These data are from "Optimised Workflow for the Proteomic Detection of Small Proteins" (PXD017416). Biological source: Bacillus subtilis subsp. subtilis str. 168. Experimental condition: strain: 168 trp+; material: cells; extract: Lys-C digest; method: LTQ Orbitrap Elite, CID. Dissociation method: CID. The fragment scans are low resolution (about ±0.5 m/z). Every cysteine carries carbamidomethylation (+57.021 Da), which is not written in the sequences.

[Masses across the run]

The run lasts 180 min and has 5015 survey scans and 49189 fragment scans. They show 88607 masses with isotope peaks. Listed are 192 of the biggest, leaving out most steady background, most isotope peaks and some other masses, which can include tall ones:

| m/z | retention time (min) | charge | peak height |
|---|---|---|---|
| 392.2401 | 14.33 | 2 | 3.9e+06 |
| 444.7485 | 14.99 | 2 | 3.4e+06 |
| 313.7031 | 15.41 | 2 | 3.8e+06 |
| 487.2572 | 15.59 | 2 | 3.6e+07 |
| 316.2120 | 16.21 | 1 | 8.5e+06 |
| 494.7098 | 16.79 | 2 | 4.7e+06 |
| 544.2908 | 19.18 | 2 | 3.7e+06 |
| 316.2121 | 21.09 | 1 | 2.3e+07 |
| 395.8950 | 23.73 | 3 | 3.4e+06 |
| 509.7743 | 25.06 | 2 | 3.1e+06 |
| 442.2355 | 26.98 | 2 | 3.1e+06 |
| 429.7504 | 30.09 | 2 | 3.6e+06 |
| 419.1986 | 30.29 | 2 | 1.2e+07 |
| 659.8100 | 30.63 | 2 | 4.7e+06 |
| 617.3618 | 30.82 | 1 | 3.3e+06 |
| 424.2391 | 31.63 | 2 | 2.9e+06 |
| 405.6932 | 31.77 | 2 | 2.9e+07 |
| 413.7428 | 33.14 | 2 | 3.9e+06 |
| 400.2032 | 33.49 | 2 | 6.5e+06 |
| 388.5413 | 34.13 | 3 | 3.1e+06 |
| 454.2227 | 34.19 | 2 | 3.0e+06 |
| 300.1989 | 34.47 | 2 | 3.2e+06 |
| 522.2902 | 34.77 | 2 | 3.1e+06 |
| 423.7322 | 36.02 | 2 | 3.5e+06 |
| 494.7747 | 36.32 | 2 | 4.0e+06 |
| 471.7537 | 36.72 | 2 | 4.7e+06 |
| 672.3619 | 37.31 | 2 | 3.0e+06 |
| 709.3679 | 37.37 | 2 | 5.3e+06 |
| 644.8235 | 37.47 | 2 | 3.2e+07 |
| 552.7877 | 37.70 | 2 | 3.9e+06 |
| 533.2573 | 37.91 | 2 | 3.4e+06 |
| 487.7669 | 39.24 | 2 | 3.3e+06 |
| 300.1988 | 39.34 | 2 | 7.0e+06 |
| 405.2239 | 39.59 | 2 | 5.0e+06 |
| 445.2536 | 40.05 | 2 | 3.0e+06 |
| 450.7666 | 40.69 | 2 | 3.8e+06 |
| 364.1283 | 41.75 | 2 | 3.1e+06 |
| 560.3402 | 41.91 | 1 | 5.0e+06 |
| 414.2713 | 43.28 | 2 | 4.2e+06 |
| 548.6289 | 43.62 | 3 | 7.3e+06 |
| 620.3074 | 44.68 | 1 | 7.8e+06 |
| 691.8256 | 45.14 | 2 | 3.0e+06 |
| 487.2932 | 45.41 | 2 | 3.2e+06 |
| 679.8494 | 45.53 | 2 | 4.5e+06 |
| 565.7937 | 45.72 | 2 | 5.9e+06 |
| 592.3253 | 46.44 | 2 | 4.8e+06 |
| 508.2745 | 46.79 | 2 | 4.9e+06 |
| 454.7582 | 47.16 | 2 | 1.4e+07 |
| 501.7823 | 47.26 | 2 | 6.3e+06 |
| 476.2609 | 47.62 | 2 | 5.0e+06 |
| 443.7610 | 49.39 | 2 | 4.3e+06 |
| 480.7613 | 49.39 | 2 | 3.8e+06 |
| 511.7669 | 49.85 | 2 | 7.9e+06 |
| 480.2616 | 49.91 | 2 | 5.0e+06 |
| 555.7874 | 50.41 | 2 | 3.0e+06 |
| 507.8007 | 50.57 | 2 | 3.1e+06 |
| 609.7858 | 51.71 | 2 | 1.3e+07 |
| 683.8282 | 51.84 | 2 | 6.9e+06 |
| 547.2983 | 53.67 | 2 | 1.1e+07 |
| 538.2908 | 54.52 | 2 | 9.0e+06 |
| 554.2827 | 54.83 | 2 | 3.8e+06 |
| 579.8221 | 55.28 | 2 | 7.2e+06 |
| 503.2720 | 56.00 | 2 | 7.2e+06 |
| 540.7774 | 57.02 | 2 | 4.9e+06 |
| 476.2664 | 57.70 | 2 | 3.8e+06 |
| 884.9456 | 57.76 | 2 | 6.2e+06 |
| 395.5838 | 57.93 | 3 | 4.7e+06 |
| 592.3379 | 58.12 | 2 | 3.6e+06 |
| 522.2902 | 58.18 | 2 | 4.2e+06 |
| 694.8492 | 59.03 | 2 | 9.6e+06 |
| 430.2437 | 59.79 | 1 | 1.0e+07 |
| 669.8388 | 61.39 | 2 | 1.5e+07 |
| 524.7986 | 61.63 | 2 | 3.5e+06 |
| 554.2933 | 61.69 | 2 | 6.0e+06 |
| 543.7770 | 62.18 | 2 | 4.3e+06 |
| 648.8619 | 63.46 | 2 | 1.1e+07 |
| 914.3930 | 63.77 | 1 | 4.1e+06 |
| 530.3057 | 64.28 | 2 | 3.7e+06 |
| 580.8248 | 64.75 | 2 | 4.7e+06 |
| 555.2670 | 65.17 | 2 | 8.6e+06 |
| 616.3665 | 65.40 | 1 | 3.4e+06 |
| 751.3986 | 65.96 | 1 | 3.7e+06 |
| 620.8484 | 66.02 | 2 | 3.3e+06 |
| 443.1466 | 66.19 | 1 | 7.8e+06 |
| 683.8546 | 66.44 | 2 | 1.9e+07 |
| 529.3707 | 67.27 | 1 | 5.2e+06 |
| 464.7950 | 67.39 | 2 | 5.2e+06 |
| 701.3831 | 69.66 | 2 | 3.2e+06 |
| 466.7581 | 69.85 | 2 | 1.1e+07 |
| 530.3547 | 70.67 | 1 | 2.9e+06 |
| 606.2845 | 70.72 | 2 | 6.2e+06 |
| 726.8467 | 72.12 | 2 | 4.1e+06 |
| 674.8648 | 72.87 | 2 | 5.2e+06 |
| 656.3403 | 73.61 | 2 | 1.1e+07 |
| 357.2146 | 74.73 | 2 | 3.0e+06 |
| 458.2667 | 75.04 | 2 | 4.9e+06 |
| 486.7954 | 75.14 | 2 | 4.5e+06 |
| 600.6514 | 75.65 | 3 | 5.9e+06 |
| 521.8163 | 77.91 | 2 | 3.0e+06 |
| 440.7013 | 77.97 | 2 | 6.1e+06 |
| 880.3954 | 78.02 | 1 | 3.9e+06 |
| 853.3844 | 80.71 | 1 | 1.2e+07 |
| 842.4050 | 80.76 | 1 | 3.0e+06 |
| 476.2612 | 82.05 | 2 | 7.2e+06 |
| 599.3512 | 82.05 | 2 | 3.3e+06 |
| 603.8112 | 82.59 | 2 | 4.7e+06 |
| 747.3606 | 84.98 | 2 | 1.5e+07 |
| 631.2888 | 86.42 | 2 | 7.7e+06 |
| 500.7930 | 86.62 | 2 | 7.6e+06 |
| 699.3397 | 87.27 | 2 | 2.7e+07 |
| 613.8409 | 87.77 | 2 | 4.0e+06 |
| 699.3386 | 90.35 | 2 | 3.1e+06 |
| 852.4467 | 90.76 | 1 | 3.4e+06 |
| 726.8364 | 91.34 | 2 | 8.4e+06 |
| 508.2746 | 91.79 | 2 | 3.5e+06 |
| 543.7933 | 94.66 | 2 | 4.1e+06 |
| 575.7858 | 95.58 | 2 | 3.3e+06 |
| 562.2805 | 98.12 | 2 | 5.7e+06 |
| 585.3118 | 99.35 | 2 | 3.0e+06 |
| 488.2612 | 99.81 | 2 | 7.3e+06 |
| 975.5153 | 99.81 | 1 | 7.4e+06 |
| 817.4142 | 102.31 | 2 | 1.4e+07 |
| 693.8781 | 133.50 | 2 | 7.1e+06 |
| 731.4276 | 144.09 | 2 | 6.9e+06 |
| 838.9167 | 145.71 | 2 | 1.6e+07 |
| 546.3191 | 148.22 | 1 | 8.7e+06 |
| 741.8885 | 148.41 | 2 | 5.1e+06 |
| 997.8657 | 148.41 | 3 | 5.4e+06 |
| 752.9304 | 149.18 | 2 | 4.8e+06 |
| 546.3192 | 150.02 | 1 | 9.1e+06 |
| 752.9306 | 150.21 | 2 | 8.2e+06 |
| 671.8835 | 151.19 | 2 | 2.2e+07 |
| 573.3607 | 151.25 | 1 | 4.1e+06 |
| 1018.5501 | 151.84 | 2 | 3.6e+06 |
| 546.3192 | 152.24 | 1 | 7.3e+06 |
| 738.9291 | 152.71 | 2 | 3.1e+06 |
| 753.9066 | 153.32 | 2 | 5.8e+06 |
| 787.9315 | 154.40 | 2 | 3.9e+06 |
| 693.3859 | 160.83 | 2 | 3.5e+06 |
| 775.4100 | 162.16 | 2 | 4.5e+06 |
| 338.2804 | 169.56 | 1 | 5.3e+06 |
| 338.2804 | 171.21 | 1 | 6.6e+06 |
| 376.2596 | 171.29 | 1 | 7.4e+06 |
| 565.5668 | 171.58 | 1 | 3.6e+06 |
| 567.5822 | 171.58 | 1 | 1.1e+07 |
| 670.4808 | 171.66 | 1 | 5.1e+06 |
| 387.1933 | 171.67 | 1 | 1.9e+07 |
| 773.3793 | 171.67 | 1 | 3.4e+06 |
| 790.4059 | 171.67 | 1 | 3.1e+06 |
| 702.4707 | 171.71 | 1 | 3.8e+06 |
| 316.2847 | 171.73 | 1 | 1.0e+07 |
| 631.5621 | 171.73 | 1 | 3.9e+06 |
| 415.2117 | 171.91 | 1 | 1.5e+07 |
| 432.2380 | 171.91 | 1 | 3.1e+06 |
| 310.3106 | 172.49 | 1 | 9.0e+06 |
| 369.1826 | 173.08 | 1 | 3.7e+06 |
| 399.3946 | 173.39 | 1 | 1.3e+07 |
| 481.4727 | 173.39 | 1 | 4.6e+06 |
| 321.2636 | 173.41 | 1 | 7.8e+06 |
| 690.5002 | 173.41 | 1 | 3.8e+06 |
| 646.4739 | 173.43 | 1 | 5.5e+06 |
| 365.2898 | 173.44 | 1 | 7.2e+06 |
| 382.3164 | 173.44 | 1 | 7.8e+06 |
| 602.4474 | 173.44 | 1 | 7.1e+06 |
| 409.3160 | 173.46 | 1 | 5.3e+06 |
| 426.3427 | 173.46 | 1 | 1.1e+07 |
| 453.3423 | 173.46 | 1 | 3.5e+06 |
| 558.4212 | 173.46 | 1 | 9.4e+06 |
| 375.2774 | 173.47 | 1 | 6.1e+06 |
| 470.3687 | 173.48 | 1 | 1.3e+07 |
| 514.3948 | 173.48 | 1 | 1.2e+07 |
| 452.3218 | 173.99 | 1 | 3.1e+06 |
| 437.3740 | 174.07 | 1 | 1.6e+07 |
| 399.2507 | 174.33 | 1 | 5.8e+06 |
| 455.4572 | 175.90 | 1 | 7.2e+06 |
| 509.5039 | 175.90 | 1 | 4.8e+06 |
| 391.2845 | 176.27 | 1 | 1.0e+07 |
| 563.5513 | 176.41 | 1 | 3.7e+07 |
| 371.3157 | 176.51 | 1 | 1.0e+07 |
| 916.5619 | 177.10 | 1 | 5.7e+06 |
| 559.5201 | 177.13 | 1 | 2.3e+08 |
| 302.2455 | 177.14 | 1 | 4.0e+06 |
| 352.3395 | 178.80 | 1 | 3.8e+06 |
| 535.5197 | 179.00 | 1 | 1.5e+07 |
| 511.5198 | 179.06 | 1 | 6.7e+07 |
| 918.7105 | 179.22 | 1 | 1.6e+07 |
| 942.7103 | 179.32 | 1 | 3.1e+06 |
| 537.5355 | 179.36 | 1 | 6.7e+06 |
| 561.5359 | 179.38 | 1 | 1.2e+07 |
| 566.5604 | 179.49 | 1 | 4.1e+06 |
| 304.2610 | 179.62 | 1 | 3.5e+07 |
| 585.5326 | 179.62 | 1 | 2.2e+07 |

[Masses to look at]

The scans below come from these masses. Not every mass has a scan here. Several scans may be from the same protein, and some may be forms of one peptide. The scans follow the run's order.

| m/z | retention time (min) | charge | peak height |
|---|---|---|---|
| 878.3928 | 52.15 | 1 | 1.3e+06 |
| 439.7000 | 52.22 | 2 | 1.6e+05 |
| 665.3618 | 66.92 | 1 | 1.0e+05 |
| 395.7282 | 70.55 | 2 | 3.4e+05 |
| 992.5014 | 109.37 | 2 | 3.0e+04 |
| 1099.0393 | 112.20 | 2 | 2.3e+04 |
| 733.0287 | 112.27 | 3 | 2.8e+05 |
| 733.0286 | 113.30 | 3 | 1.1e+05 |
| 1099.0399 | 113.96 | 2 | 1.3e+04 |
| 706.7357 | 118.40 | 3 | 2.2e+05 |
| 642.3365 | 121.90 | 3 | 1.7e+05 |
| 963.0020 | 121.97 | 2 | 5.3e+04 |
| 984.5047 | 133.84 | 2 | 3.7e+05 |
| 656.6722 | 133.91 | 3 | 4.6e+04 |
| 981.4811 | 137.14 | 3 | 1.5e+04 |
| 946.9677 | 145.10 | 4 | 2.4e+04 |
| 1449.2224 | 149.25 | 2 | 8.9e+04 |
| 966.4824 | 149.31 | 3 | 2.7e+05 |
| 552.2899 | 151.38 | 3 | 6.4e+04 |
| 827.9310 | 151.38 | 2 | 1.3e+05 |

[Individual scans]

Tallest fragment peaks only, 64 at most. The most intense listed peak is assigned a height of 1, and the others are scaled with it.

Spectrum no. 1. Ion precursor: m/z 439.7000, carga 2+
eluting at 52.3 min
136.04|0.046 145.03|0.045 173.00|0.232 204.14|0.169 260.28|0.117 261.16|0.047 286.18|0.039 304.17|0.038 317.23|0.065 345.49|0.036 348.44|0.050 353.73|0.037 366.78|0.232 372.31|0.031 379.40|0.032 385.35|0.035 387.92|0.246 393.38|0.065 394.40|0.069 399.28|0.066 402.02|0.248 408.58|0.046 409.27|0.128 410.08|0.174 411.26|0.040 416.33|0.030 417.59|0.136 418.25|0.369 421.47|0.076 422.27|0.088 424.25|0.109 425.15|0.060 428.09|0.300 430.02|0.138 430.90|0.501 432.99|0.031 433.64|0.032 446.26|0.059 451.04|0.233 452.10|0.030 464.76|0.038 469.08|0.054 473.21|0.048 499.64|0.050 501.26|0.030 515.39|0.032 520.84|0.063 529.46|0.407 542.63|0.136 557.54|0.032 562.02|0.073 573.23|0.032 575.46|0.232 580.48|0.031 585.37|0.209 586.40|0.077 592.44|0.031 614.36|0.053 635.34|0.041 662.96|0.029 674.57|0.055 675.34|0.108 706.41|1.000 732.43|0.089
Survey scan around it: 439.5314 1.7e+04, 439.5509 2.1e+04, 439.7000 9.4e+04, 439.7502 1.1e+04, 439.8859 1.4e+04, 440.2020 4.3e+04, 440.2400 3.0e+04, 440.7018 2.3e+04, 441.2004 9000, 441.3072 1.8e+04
Possible sequences:
1. (carb)-EMEEIGK (0.90)
Annotation: 706.41 is y6, 430.90 is precursor-H2O 2+, 173.00 is b1, 575.46 is y5, 204.14 is y2, 675.34 is b5, 732.43 is b6, 317.23 is y3, 446.26 is y4, 145.03 is a1, 286.18 is b2-H2O, 304.17 is b2

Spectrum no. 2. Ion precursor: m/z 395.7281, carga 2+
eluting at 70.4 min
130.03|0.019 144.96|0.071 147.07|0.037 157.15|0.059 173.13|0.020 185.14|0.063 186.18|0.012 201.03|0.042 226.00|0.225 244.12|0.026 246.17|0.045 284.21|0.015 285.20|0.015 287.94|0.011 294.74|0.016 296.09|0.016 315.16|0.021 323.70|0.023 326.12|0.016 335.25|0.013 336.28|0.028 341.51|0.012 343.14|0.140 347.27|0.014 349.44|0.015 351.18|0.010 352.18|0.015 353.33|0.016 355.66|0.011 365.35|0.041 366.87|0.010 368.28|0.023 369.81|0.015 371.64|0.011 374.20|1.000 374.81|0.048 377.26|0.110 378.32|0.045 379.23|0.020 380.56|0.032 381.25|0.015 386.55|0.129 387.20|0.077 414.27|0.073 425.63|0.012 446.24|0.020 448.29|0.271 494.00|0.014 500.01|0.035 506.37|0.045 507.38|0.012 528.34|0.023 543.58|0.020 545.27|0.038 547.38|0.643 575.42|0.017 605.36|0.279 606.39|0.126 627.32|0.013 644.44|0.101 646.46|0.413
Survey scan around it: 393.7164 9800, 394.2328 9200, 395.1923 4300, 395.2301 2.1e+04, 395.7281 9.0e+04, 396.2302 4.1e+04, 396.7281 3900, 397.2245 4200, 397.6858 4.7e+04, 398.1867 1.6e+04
Possible sequences:
1. (carb)-TVVAMVK (0.85)
Annotation: 547.38 is y5, 646.46 is y6, 448.29 is y4, 226.00 is b2-H2O, 343.14 is b3, 386.55 is precursor-H2O 2+, 377.26 is y3, 644.44 is b6, 414.27 is b4, 144.96 is b1, 246.17 is y2, 545.27 is b5, 147.07 is y1, 244.12 is b2, 323.70 is y6 2+, 315.16 is a3

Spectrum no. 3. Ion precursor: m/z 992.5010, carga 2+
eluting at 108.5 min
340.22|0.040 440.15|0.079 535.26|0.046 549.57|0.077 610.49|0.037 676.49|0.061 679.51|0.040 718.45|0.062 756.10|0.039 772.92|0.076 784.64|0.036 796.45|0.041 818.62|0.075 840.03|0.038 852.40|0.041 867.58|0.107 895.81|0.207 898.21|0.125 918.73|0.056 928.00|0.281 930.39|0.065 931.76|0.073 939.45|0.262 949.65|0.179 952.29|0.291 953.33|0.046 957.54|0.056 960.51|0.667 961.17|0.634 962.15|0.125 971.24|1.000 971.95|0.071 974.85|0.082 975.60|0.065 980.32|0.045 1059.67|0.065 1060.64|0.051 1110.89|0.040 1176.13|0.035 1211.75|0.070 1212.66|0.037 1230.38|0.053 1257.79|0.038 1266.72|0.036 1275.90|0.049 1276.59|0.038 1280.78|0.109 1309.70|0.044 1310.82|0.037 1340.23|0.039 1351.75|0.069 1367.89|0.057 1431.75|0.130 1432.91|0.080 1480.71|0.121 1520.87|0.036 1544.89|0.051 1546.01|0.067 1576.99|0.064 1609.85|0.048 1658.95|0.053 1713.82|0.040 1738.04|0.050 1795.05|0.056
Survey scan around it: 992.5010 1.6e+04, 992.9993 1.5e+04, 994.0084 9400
Possible sequences:
1. (carb)-SPVILGVSEGAGRYM(ox)GGFK (0.35)
Annotation: 1431.75 is y14, 1432.91 is y14 isotope, 440.15 is b4, 772.92 is y15 2+, 1059.67 is y10, 1576.99 is b15, 718.45 is y6, 1060.64 is y10 isotope, 1544.89 is y15, 535.26 is b5-H2O, 796.45 is b8, 610.49 is b6, 1266.72 is b13

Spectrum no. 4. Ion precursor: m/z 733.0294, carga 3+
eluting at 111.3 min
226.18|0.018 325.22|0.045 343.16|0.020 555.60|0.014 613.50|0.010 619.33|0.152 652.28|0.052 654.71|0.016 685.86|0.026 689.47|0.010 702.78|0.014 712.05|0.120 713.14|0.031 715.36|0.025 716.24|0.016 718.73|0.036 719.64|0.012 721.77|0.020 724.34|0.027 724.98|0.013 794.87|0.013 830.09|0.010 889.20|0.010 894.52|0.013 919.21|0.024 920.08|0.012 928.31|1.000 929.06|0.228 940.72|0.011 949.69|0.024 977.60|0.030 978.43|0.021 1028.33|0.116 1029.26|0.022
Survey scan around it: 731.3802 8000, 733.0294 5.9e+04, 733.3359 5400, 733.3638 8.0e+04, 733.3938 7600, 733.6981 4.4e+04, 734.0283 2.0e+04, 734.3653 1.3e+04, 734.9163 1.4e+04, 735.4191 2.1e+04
Possible sequences:
1. (carb)-VTVPVAIHLDHGSSFESCAK (0.35)
Annotation: 928.31 is y17 2+, 619.33 is y17 3+, 1028.33 is y19 2+, 652.28 is y18 3+, 325.22 is b3-H2O, 977.60 is y18 2+, 724.34 is y6-NH3, 343.16 is b3

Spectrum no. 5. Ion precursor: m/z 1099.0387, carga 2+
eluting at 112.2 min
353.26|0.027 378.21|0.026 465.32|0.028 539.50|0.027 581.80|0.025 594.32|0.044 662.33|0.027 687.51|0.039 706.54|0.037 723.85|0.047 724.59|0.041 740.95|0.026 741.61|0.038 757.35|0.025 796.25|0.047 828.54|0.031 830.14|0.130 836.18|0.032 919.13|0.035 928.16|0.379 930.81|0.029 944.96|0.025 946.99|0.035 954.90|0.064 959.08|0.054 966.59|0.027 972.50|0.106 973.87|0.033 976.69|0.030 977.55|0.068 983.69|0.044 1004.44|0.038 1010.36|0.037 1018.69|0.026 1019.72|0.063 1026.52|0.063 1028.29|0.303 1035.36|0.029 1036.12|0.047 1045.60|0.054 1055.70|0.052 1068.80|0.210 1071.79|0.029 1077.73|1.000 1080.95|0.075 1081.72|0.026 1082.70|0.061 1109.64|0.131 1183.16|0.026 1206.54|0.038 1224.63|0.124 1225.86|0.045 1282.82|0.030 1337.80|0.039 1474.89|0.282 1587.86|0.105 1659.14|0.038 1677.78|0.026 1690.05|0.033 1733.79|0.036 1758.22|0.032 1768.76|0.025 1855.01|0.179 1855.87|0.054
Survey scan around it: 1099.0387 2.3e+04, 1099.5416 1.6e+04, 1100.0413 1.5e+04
Possible sequences:
1. (carb)-VTVPVAIHLDHGSSFESCAK (0.85)
Annotation: 928.16 is y17 2+, 1028.29 is y19 2+, 1474.89 is y13, 1855.01 is y17, 1109.64 is y10, 830.14 is y15 2+, 1224.63 is y11, 972.50 is y9, 1587.86 is y14, 1855.87 is y17 isotope, 594.32 is y5, 1337.80 is y12, 1206.54 is y11-H2O, 741.61 is y6, 706.54 is b7-NH3, 828.54 is y7, 1282.82 is b12, 465.32 is y4, 539.50 is b5, 378.21 is y3

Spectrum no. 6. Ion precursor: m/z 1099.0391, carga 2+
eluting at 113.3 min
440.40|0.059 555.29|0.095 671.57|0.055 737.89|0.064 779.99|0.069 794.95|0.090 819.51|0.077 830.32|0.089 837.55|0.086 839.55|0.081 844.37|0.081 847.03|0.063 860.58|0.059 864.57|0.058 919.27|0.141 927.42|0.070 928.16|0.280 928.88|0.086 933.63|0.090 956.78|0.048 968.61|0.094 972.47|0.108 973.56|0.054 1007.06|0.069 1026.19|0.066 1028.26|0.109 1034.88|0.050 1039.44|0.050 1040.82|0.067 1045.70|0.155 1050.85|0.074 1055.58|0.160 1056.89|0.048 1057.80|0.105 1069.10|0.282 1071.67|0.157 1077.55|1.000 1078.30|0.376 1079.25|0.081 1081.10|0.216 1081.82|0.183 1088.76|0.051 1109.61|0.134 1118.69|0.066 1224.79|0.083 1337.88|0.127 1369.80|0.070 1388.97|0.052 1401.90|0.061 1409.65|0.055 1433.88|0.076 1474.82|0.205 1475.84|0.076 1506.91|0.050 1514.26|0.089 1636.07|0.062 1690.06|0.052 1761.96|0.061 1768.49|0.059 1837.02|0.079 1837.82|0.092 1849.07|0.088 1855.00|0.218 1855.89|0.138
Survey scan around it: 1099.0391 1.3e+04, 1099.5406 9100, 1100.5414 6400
The same precursor as scan 5. Shared peaks include that scan's y10, y11, y12, y13, y15 2+, y17, y17 2+ and y19 2+.
Possible sequences:
1. (carb)-VTVPVAIHLDHGSSFESCAK (0.85)
Annotation: 928.16 is y17 2+, 1855.00 is y17, 1474.82 is y13, 919.27 is y17-H2O 2+, 1855.89 is y17 isotope, 1109.61 is y10, 1337.88 is y12, 1028.26 is y19 2+, 972.47 is y9, 555.29 is y10 2+, 968.61 is y18-H2O 2+, 1837.82 is y17-H2O isotope, 830.32 is y15 2+, 1224.79 is y11, 1837.02 is y17-H2O, 1475.84 is y13 isotope, 1369.80 is b13, 1026.19 is b19 2+, 737.89 is y13 2+, 440.40 is b4, 860.58 is b8, 1088.76 is b10

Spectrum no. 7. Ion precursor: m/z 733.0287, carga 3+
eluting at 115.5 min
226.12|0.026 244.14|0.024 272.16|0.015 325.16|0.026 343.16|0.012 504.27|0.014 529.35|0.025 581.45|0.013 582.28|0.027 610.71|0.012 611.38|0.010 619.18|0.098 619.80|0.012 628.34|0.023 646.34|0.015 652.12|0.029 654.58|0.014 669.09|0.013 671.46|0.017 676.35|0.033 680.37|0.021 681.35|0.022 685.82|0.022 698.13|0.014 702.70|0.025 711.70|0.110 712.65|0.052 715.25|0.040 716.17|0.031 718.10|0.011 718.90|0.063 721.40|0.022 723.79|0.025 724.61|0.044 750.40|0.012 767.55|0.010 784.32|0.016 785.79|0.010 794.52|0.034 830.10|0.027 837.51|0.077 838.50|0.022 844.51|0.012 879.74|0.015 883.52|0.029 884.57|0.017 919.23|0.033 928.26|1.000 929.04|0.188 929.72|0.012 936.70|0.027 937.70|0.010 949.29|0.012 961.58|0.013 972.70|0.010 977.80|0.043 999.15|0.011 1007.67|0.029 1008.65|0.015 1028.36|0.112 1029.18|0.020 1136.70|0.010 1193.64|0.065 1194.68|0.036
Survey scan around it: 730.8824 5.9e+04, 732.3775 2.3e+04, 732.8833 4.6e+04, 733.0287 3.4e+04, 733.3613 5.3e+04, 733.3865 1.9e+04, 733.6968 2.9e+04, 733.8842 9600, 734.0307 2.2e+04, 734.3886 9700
Same neutral mass as scan 6, in a different charge state, but 2 min later. Recurring here: scan 6's y15 2+, y17 2+ and y19 2+.
Possible sequences:
1. (carb)-VTVPVAIHLDHGSSFESCAK (0.85)
Annotation: 928.26 is y17 2+, 1028.36 is y19 2+, 619.18 is y17 3+, 977.80 is y18 2+, 794.52 is y14 2+, 676.35 is b13-H2O 2+, 652.12 is y18 3+, 830.10 is y15 2+, 325.16 is b3-H2O, 226.12 is b2-H2O, 244.14 is b2

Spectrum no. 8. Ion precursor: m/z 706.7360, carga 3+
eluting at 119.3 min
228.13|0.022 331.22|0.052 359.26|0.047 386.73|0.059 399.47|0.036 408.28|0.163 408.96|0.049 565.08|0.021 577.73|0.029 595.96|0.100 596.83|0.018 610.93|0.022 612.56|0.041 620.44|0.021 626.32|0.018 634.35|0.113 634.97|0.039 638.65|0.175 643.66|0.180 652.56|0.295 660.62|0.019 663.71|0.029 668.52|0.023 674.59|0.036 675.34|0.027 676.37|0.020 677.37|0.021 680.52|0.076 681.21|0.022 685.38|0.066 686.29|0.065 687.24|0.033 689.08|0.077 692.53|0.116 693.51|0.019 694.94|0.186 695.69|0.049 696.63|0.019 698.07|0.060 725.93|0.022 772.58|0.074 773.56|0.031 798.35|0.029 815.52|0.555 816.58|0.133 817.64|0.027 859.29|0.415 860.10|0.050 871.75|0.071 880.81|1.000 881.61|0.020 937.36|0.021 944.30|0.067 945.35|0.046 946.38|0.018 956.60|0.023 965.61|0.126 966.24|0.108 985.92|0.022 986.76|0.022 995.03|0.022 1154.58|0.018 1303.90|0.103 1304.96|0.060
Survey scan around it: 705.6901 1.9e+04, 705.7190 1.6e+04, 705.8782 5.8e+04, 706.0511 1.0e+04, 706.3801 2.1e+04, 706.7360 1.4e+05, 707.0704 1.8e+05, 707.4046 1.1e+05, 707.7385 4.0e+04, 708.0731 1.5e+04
Possible sequences: not identified

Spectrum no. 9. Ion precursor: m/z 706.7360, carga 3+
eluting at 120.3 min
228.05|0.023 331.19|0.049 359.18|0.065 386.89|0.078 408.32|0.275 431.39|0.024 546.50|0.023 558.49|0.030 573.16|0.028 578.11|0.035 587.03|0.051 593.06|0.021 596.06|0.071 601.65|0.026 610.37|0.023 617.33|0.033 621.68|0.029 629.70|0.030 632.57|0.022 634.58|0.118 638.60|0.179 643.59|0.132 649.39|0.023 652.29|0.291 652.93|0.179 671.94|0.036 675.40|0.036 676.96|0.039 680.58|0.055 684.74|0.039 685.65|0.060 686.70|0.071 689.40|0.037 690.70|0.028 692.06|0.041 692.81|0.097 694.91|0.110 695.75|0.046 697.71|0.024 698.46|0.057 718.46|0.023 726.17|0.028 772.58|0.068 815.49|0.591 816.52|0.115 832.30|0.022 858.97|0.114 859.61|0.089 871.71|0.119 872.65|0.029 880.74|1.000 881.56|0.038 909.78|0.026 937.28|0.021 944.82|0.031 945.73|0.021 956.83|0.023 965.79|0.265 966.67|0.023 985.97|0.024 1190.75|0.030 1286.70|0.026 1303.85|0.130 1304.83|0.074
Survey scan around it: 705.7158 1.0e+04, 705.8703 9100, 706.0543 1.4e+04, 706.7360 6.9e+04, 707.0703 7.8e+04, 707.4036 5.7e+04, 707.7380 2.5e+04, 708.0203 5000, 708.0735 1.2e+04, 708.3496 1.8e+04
Possible sequences:
1. STGLPLVLHGGTGIPTADIK(carb)K (0.85)
Annotation: 880.74 is y17 2+, 815.49 is y7, 652.29 is b14 2+ or b20-H2O 3+, 408.32 is y7 2+, 965.79 is y19 2+, 643.59 is b14-H2O 2+, 1303.85 is b14, 871.71 is y17-H2O 2+, 816.52 is y7 isotope, 1304.83 is b14 isotope, 596.06 is b13 2+, 359.18 is b4, 617.33 is y5, 1190.75 is b13, 726.17 is y14 2+, 431.39 is y3, 228.05 is b3-H2O, 718.46 is y6, 546.50 is y4, 937.28 is y18 2+

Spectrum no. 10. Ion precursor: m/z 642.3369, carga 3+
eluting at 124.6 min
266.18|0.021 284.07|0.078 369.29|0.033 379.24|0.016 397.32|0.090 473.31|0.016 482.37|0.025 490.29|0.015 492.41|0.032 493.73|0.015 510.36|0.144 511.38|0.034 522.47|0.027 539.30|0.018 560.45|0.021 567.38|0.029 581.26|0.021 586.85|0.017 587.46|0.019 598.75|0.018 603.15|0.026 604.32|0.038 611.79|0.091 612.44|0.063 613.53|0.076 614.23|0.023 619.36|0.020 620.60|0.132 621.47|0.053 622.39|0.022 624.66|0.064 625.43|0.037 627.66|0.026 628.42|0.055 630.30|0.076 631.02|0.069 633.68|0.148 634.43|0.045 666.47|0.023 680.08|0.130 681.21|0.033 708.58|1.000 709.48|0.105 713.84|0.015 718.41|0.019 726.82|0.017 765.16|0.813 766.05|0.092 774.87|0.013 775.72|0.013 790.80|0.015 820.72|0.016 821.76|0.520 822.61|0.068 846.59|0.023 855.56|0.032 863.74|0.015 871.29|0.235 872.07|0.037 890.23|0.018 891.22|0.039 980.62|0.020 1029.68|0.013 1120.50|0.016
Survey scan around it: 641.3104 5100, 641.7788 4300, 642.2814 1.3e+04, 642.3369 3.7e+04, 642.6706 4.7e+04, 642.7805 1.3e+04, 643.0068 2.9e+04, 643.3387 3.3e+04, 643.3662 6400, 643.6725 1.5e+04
Possible sequences:
1. SPVILGVSEGAGRYMGGFK (0.99)
Annotation: 708.58 is y14 2+, 765.16 is y15 2+, 821.76 is y16 2+, 871.29 is y17 2+, 510.36 is b5, 680.08 is y13 2+, 397.32 is b4, 284.07 is b3, 630.30 is y12 2+, 612.44 is b13 2+, 511.38 is b5 isotope, 369.29 is a4, 492.41 is b5-H2O, 567.38 is b6, 522.47 is y10 2+, 482.37 is a5, 666.47 is b7, 266.18 is b3-H2O

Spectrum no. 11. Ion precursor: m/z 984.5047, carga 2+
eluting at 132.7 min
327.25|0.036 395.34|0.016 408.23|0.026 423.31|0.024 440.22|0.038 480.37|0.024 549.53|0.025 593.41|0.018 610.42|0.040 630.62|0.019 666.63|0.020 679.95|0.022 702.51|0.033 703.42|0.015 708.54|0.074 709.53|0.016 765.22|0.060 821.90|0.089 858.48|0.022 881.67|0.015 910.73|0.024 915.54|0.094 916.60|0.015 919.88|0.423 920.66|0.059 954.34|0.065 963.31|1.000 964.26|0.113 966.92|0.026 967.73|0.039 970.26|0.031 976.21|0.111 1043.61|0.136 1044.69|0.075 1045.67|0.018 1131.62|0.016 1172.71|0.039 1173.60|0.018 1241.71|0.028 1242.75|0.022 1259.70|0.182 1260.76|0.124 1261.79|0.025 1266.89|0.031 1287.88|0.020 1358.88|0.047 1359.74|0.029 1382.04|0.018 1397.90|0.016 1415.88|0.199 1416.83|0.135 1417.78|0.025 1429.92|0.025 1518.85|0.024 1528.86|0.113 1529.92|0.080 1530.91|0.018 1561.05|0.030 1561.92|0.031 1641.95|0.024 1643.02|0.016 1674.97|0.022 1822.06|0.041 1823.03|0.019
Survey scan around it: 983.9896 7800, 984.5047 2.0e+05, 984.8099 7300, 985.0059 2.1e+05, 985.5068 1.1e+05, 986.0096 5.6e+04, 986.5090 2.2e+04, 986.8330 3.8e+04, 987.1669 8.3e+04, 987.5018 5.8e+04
Compared with scan 10, the neutral mass is about 43.01 Da heavier. Shared peaks include scan 10's y13 2+, y14 2+, y15 2+ and y16 2+. Shifted by that mass: that scan's b3 to 327.25, b4 to 440.22, b6 to 610.42.
Possible sequences:
1. (carb)-SPVILGVSEGAGRYMGGFK (0.85)
Annotation: 919.88 is y18 2+, 1415.88 is y14, 1259.70 is y12, 1043.61 is y10, 1416.83 is y14 isotope, 1260.76 is y12 isotope, 1528.86 is y15, 915.54 is y8, 821.90 is y16 2+, 1529.92 is y15 isotope, 1044.69 is y10 isotope, 708.54 is y14 2+, 765.22 is y15 2+, 1358.88 is y13, 1822.06 is b18, 610.42 is b6, 1172.71 is y11, 440.22 is b4, 327.25 is b3, 702.51 is y6, 1561.92 is b15 isotope, 1266.89 is b13, 1561.05 is b15, 1359.74 is y13 isotope, 1241.71 is y12-H2O, 408.23 is y4, 1429.92 is b14, 1641.95 is y16, 423.31 is b4-NH3, 910.73 is y18-H2O 2+, 1674.97 is b17, 858.48 is y7, 679.95 is y13 2+, 1823.03 is b18 isotope, 1173.60 is y11 isotope, 1643.02 is y16 isotope, 703.42 is y6 isotope, 916.60 is y8 isotope

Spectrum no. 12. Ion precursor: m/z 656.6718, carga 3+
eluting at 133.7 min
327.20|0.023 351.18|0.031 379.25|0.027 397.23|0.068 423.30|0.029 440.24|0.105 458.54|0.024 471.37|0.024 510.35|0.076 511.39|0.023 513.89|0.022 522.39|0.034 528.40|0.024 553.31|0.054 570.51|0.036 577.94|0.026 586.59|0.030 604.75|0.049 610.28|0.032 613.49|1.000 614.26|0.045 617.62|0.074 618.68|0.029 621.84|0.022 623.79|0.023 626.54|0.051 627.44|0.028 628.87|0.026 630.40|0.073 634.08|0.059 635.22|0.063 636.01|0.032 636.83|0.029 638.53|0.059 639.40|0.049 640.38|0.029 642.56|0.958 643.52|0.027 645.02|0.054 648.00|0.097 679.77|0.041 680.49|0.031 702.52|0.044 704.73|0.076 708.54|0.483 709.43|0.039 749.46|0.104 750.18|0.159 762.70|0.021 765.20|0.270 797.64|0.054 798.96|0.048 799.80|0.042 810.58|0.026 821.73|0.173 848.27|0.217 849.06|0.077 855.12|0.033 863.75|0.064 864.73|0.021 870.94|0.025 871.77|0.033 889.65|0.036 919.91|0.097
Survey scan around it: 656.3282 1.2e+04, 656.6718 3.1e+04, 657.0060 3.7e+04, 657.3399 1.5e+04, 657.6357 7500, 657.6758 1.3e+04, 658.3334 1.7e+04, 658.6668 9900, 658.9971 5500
The same neutral mass as scan 11, in a different charge state. Recurring here: scan 11's b3, b4, b6, y14 2+, y15 2+, y16 2+ and y18 2+.
Possible sequences:
1. (carb)-SPVILGVSEGAGRYMGGFK (0.85)
Annotation: 613.49 is y18 3+, 708.54 is y14 2+, 765.20 is y15 2+, 821.73 is y16 2+, 440.24 is b4, 919.91 is y18 2+, 553.31 is b5, 610.28 is b6, 351.18 is y3, 327.20 is b3

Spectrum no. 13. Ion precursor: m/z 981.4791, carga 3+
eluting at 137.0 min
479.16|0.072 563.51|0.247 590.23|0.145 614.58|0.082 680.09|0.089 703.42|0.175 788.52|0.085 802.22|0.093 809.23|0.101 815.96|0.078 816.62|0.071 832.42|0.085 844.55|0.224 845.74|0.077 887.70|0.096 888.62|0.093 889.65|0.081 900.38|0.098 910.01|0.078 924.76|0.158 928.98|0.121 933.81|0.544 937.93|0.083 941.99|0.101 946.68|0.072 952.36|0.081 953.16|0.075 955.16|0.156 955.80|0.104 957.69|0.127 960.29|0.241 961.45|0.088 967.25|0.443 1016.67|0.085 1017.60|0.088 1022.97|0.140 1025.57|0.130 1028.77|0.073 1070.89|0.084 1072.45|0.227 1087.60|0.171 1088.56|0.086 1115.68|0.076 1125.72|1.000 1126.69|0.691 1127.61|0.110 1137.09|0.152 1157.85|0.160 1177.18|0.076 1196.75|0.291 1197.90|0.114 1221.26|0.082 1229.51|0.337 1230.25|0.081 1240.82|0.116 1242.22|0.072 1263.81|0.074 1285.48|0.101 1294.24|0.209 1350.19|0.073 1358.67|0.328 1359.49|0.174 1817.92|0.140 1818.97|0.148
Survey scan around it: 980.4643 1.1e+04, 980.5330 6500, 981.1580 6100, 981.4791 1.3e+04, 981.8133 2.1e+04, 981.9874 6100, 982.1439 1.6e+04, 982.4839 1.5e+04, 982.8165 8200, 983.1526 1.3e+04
Possible sequences:
1. (carb)-ECQELVERTGIDCLAPALGSVHGPYK (0.40)
Annotation: 1125.72 is y11, 1126.69 is y11 isotope, 1358.67 is b11, 1196.75 is y12, 563.51 is y11 2+, 844.55 is y8, 703.42 is b5, 1359.49 is b11 isotope, 1087.60 is b8, 1818.97 is b15 isotope, 590.23 is b4, 1817.92 is b15, 957.69 is y9, 1197.90 is y12 isotope, 680.09 is b11 2+, 1088.56 is b8 isotope, 845.74 is y8 isotope, 1177.18 is y22 2+, 1028.77 is y10

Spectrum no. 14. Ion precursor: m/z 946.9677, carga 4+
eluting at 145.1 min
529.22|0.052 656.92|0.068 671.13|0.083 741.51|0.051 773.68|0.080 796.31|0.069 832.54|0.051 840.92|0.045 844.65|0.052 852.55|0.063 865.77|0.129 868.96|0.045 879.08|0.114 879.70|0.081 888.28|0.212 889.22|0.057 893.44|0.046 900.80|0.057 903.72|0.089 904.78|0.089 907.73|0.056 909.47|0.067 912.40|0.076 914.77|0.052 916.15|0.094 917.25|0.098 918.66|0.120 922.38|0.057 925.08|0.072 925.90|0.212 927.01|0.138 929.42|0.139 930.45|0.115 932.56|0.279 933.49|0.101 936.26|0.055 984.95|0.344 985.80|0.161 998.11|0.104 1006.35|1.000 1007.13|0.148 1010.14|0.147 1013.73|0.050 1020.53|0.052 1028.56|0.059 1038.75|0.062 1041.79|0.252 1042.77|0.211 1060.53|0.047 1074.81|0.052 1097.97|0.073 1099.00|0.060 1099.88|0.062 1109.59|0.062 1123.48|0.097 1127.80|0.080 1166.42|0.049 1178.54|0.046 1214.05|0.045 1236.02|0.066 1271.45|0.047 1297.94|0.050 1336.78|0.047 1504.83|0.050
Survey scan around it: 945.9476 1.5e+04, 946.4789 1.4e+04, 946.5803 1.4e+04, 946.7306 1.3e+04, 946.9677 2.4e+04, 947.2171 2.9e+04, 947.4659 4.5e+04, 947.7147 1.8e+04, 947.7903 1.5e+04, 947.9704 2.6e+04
Possible sequences:
1. ECQELVERTGIDCLAPALGSVHGPYK(carb)GEPNLGFK (0.30)
Annotation: 1006.35 is y19 2+, 1041.79 is y20 2+, 888.28 is b7 or b15 2+, 865.77 is y16 2+, 918.66 is b25 3+, 1123.48 is y31 3+, 671.13 is y19 3+, 852.55 is b14 2+, 1028.56 is b18 2+, 529.22 is b4-H2O

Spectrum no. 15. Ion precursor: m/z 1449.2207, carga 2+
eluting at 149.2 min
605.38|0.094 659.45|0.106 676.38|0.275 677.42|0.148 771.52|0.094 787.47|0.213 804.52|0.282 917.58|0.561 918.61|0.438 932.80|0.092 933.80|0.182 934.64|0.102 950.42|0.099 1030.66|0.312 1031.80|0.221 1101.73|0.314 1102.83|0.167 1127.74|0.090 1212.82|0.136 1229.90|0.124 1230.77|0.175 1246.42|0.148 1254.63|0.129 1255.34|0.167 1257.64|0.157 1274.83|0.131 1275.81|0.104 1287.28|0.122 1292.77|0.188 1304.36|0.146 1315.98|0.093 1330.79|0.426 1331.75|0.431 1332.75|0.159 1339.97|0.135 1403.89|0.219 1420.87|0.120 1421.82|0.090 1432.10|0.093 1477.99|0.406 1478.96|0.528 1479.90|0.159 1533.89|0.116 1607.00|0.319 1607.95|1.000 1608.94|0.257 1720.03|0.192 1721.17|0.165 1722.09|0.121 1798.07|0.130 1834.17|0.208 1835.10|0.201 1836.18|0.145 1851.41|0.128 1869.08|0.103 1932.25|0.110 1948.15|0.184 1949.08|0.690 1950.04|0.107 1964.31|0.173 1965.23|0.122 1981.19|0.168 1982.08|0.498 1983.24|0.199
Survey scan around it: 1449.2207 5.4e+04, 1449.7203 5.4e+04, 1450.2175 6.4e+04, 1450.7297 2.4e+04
Possible sequences:
1. GYAVGQFNLNNLEFTQAILQAAEEEK (0.99)
Annotation: 917.58 is y8, 1331.75 is y12 isotope, 1330.79 is y12, 1477.99 is y13, 1607.00 is y14, 1101.73 is y10, 1030.66 is y9, 804.52 is y7, 676.38 is y6, 1031.80 is y9 isotope, 1403.89 is b13-NH3, 787.47 is y7-NH3, 1834.17 is y16, 1835.10 is y16 isotope, 1720.03 is y15, 1948.15 is y17, 1981.19 is b18, 1102.83 is y10 isotope, 1721.17 is y15 isotope, 677.42 is y6 isotope, 1212.82 is y11-NH3, 1274.83 is b12-NH3, 1229.90 is y11, 1420.87 is b13 or y25 2+, 659.45 is y6-NH3, 1275.81 is b12-NH3 isotope, 605.38 is y5

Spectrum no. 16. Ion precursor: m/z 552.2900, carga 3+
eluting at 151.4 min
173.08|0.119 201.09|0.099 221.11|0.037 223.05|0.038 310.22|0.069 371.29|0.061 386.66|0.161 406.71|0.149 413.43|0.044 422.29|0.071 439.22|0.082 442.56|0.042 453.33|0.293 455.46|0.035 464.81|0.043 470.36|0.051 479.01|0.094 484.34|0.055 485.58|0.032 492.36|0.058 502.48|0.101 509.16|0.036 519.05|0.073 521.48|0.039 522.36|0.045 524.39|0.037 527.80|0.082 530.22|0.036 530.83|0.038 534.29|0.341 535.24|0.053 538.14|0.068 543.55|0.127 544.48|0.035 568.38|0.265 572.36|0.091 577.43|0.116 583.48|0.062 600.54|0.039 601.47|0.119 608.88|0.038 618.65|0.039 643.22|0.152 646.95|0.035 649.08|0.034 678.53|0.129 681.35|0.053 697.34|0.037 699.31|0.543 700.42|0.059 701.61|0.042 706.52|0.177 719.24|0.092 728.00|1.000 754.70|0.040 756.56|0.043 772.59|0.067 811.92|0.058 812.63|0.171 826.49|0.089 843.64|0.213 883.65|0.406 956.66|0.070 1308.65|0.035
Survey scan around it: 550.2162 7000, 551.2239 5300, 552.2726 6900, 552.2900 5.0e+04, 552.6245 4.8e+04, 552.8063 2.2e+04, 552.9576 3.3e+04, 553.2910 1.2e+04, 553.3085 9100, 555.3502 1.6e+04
Possible sequences:
1. TVVAMVK(carb)ALMEEYK (0.90)
Annotation: 728.00 is y12 2+, 699.31 is y5, 883.65 is y7, 568.38 is y4, 843.64 is b8, 812.63 is y6, 386.66 is b7 2+, 643.22 is y10 2+, 678.53 is y11 2+, 173.08 is a2, 601.47 is b6, 577.43 is y9 2+, 502.48 is b5, 201.09 is b2, 479.01 is b9 2+, 719.24 is y12-H2O 2+, 527.80 is y8 2+, 439.22 is y3, 956.66 is b9, 310.22 is y2, 772.59 is b7, 583.48 is b6-H2O, 371.29 is b4, 700.42 is y5 isotope, 484.34 is b5-H2O, 681.35 is y5-H2O, 442.56 is y7 2+, 608.88 is b11 2+

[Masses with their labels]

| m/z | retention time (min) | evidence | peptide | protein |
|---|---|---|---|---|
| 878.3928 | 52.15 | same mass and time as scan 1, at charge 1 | (carb)-EMEEIGK | fbaA |
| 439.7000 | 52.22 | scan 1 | (carb)-EMEEIGK | fbaA |
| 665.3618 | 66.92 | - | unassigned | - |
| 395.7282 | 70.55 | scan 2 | (carb)-TVVAMVK | fbaA |
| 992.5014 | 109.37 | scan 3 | (carb)-SPVILGVSEGAGRYM(ox)GGFK (only a guess) | fbaA, if the peptide is right |
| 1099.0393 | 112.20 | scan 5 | (carb)-VTVPVAIHLDHGSSFESCAK | fbaA |
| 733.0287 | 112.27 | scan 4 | (carb)-VTVPVAIHLDHGSSFESCAK (only a guess) | fbaA, if the peptide is right |
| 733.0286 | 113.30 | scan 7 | (carb)-VTVPVAIHLDHGSSFESCAK | fbaA |
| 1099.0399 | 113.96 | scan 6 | (carb)-VTVPVAIHLDHGSSFESCAK | fbaA |
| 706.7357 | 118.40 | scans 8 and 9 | STGLPLVLHGGTGIPTADIK(carb)K | fbaA |
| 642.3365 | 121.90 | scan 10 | SPVILGVSEGAGRYMGGFK | fbaA |
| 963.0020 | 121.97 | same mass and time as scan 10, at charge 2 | SPVILGVSEGAGRYMGGFK | fbaA |
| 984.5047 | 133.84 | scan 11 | (carb)-SPVILGVSEGAGRYMGGFK | fbaA |
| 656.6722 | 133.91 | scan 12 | (carb)-SPVILGVSEGAGRYMGGFK | fbaA |
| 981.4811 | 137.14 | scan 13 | (carb)-ECQELVERTGIDCLAPALGSVHGPYK (only a guess) | fbaA, if the peptide is right |
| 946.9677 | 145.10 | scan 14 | ECQELVERTGIDCLAPALGSVHGPYK(carb)GEPNLGFK (only a guess) | fbaA, if the peptide is right |
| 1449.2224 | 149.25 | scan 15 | GYAVGQFNLNNLEFTQAILQAAEEEK | fbaA |
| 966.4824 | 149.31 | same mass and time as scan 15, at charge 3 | GYAVGQFNLNNLEFTQAILQAAEEEK | fbaA |
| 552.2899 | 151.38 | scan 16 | TVVAMVK(carb)ALMEEYK | fbaA |
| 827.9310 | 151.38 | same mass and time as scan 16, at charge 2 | TVVAMVK(carb)ALMEEYK | fbaA |

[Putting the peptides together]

- Scans 1, 2, 5, 6, 7, 9, 10, 11, 12, 15 and 16: 7 peptides of Probable fructose-bisphosphate aldolase (fbaA, P13243). These scans cover residues 17-95 and 194-221 of its 285 residues. Scans 3, 4, 13 and 14 may belong here too.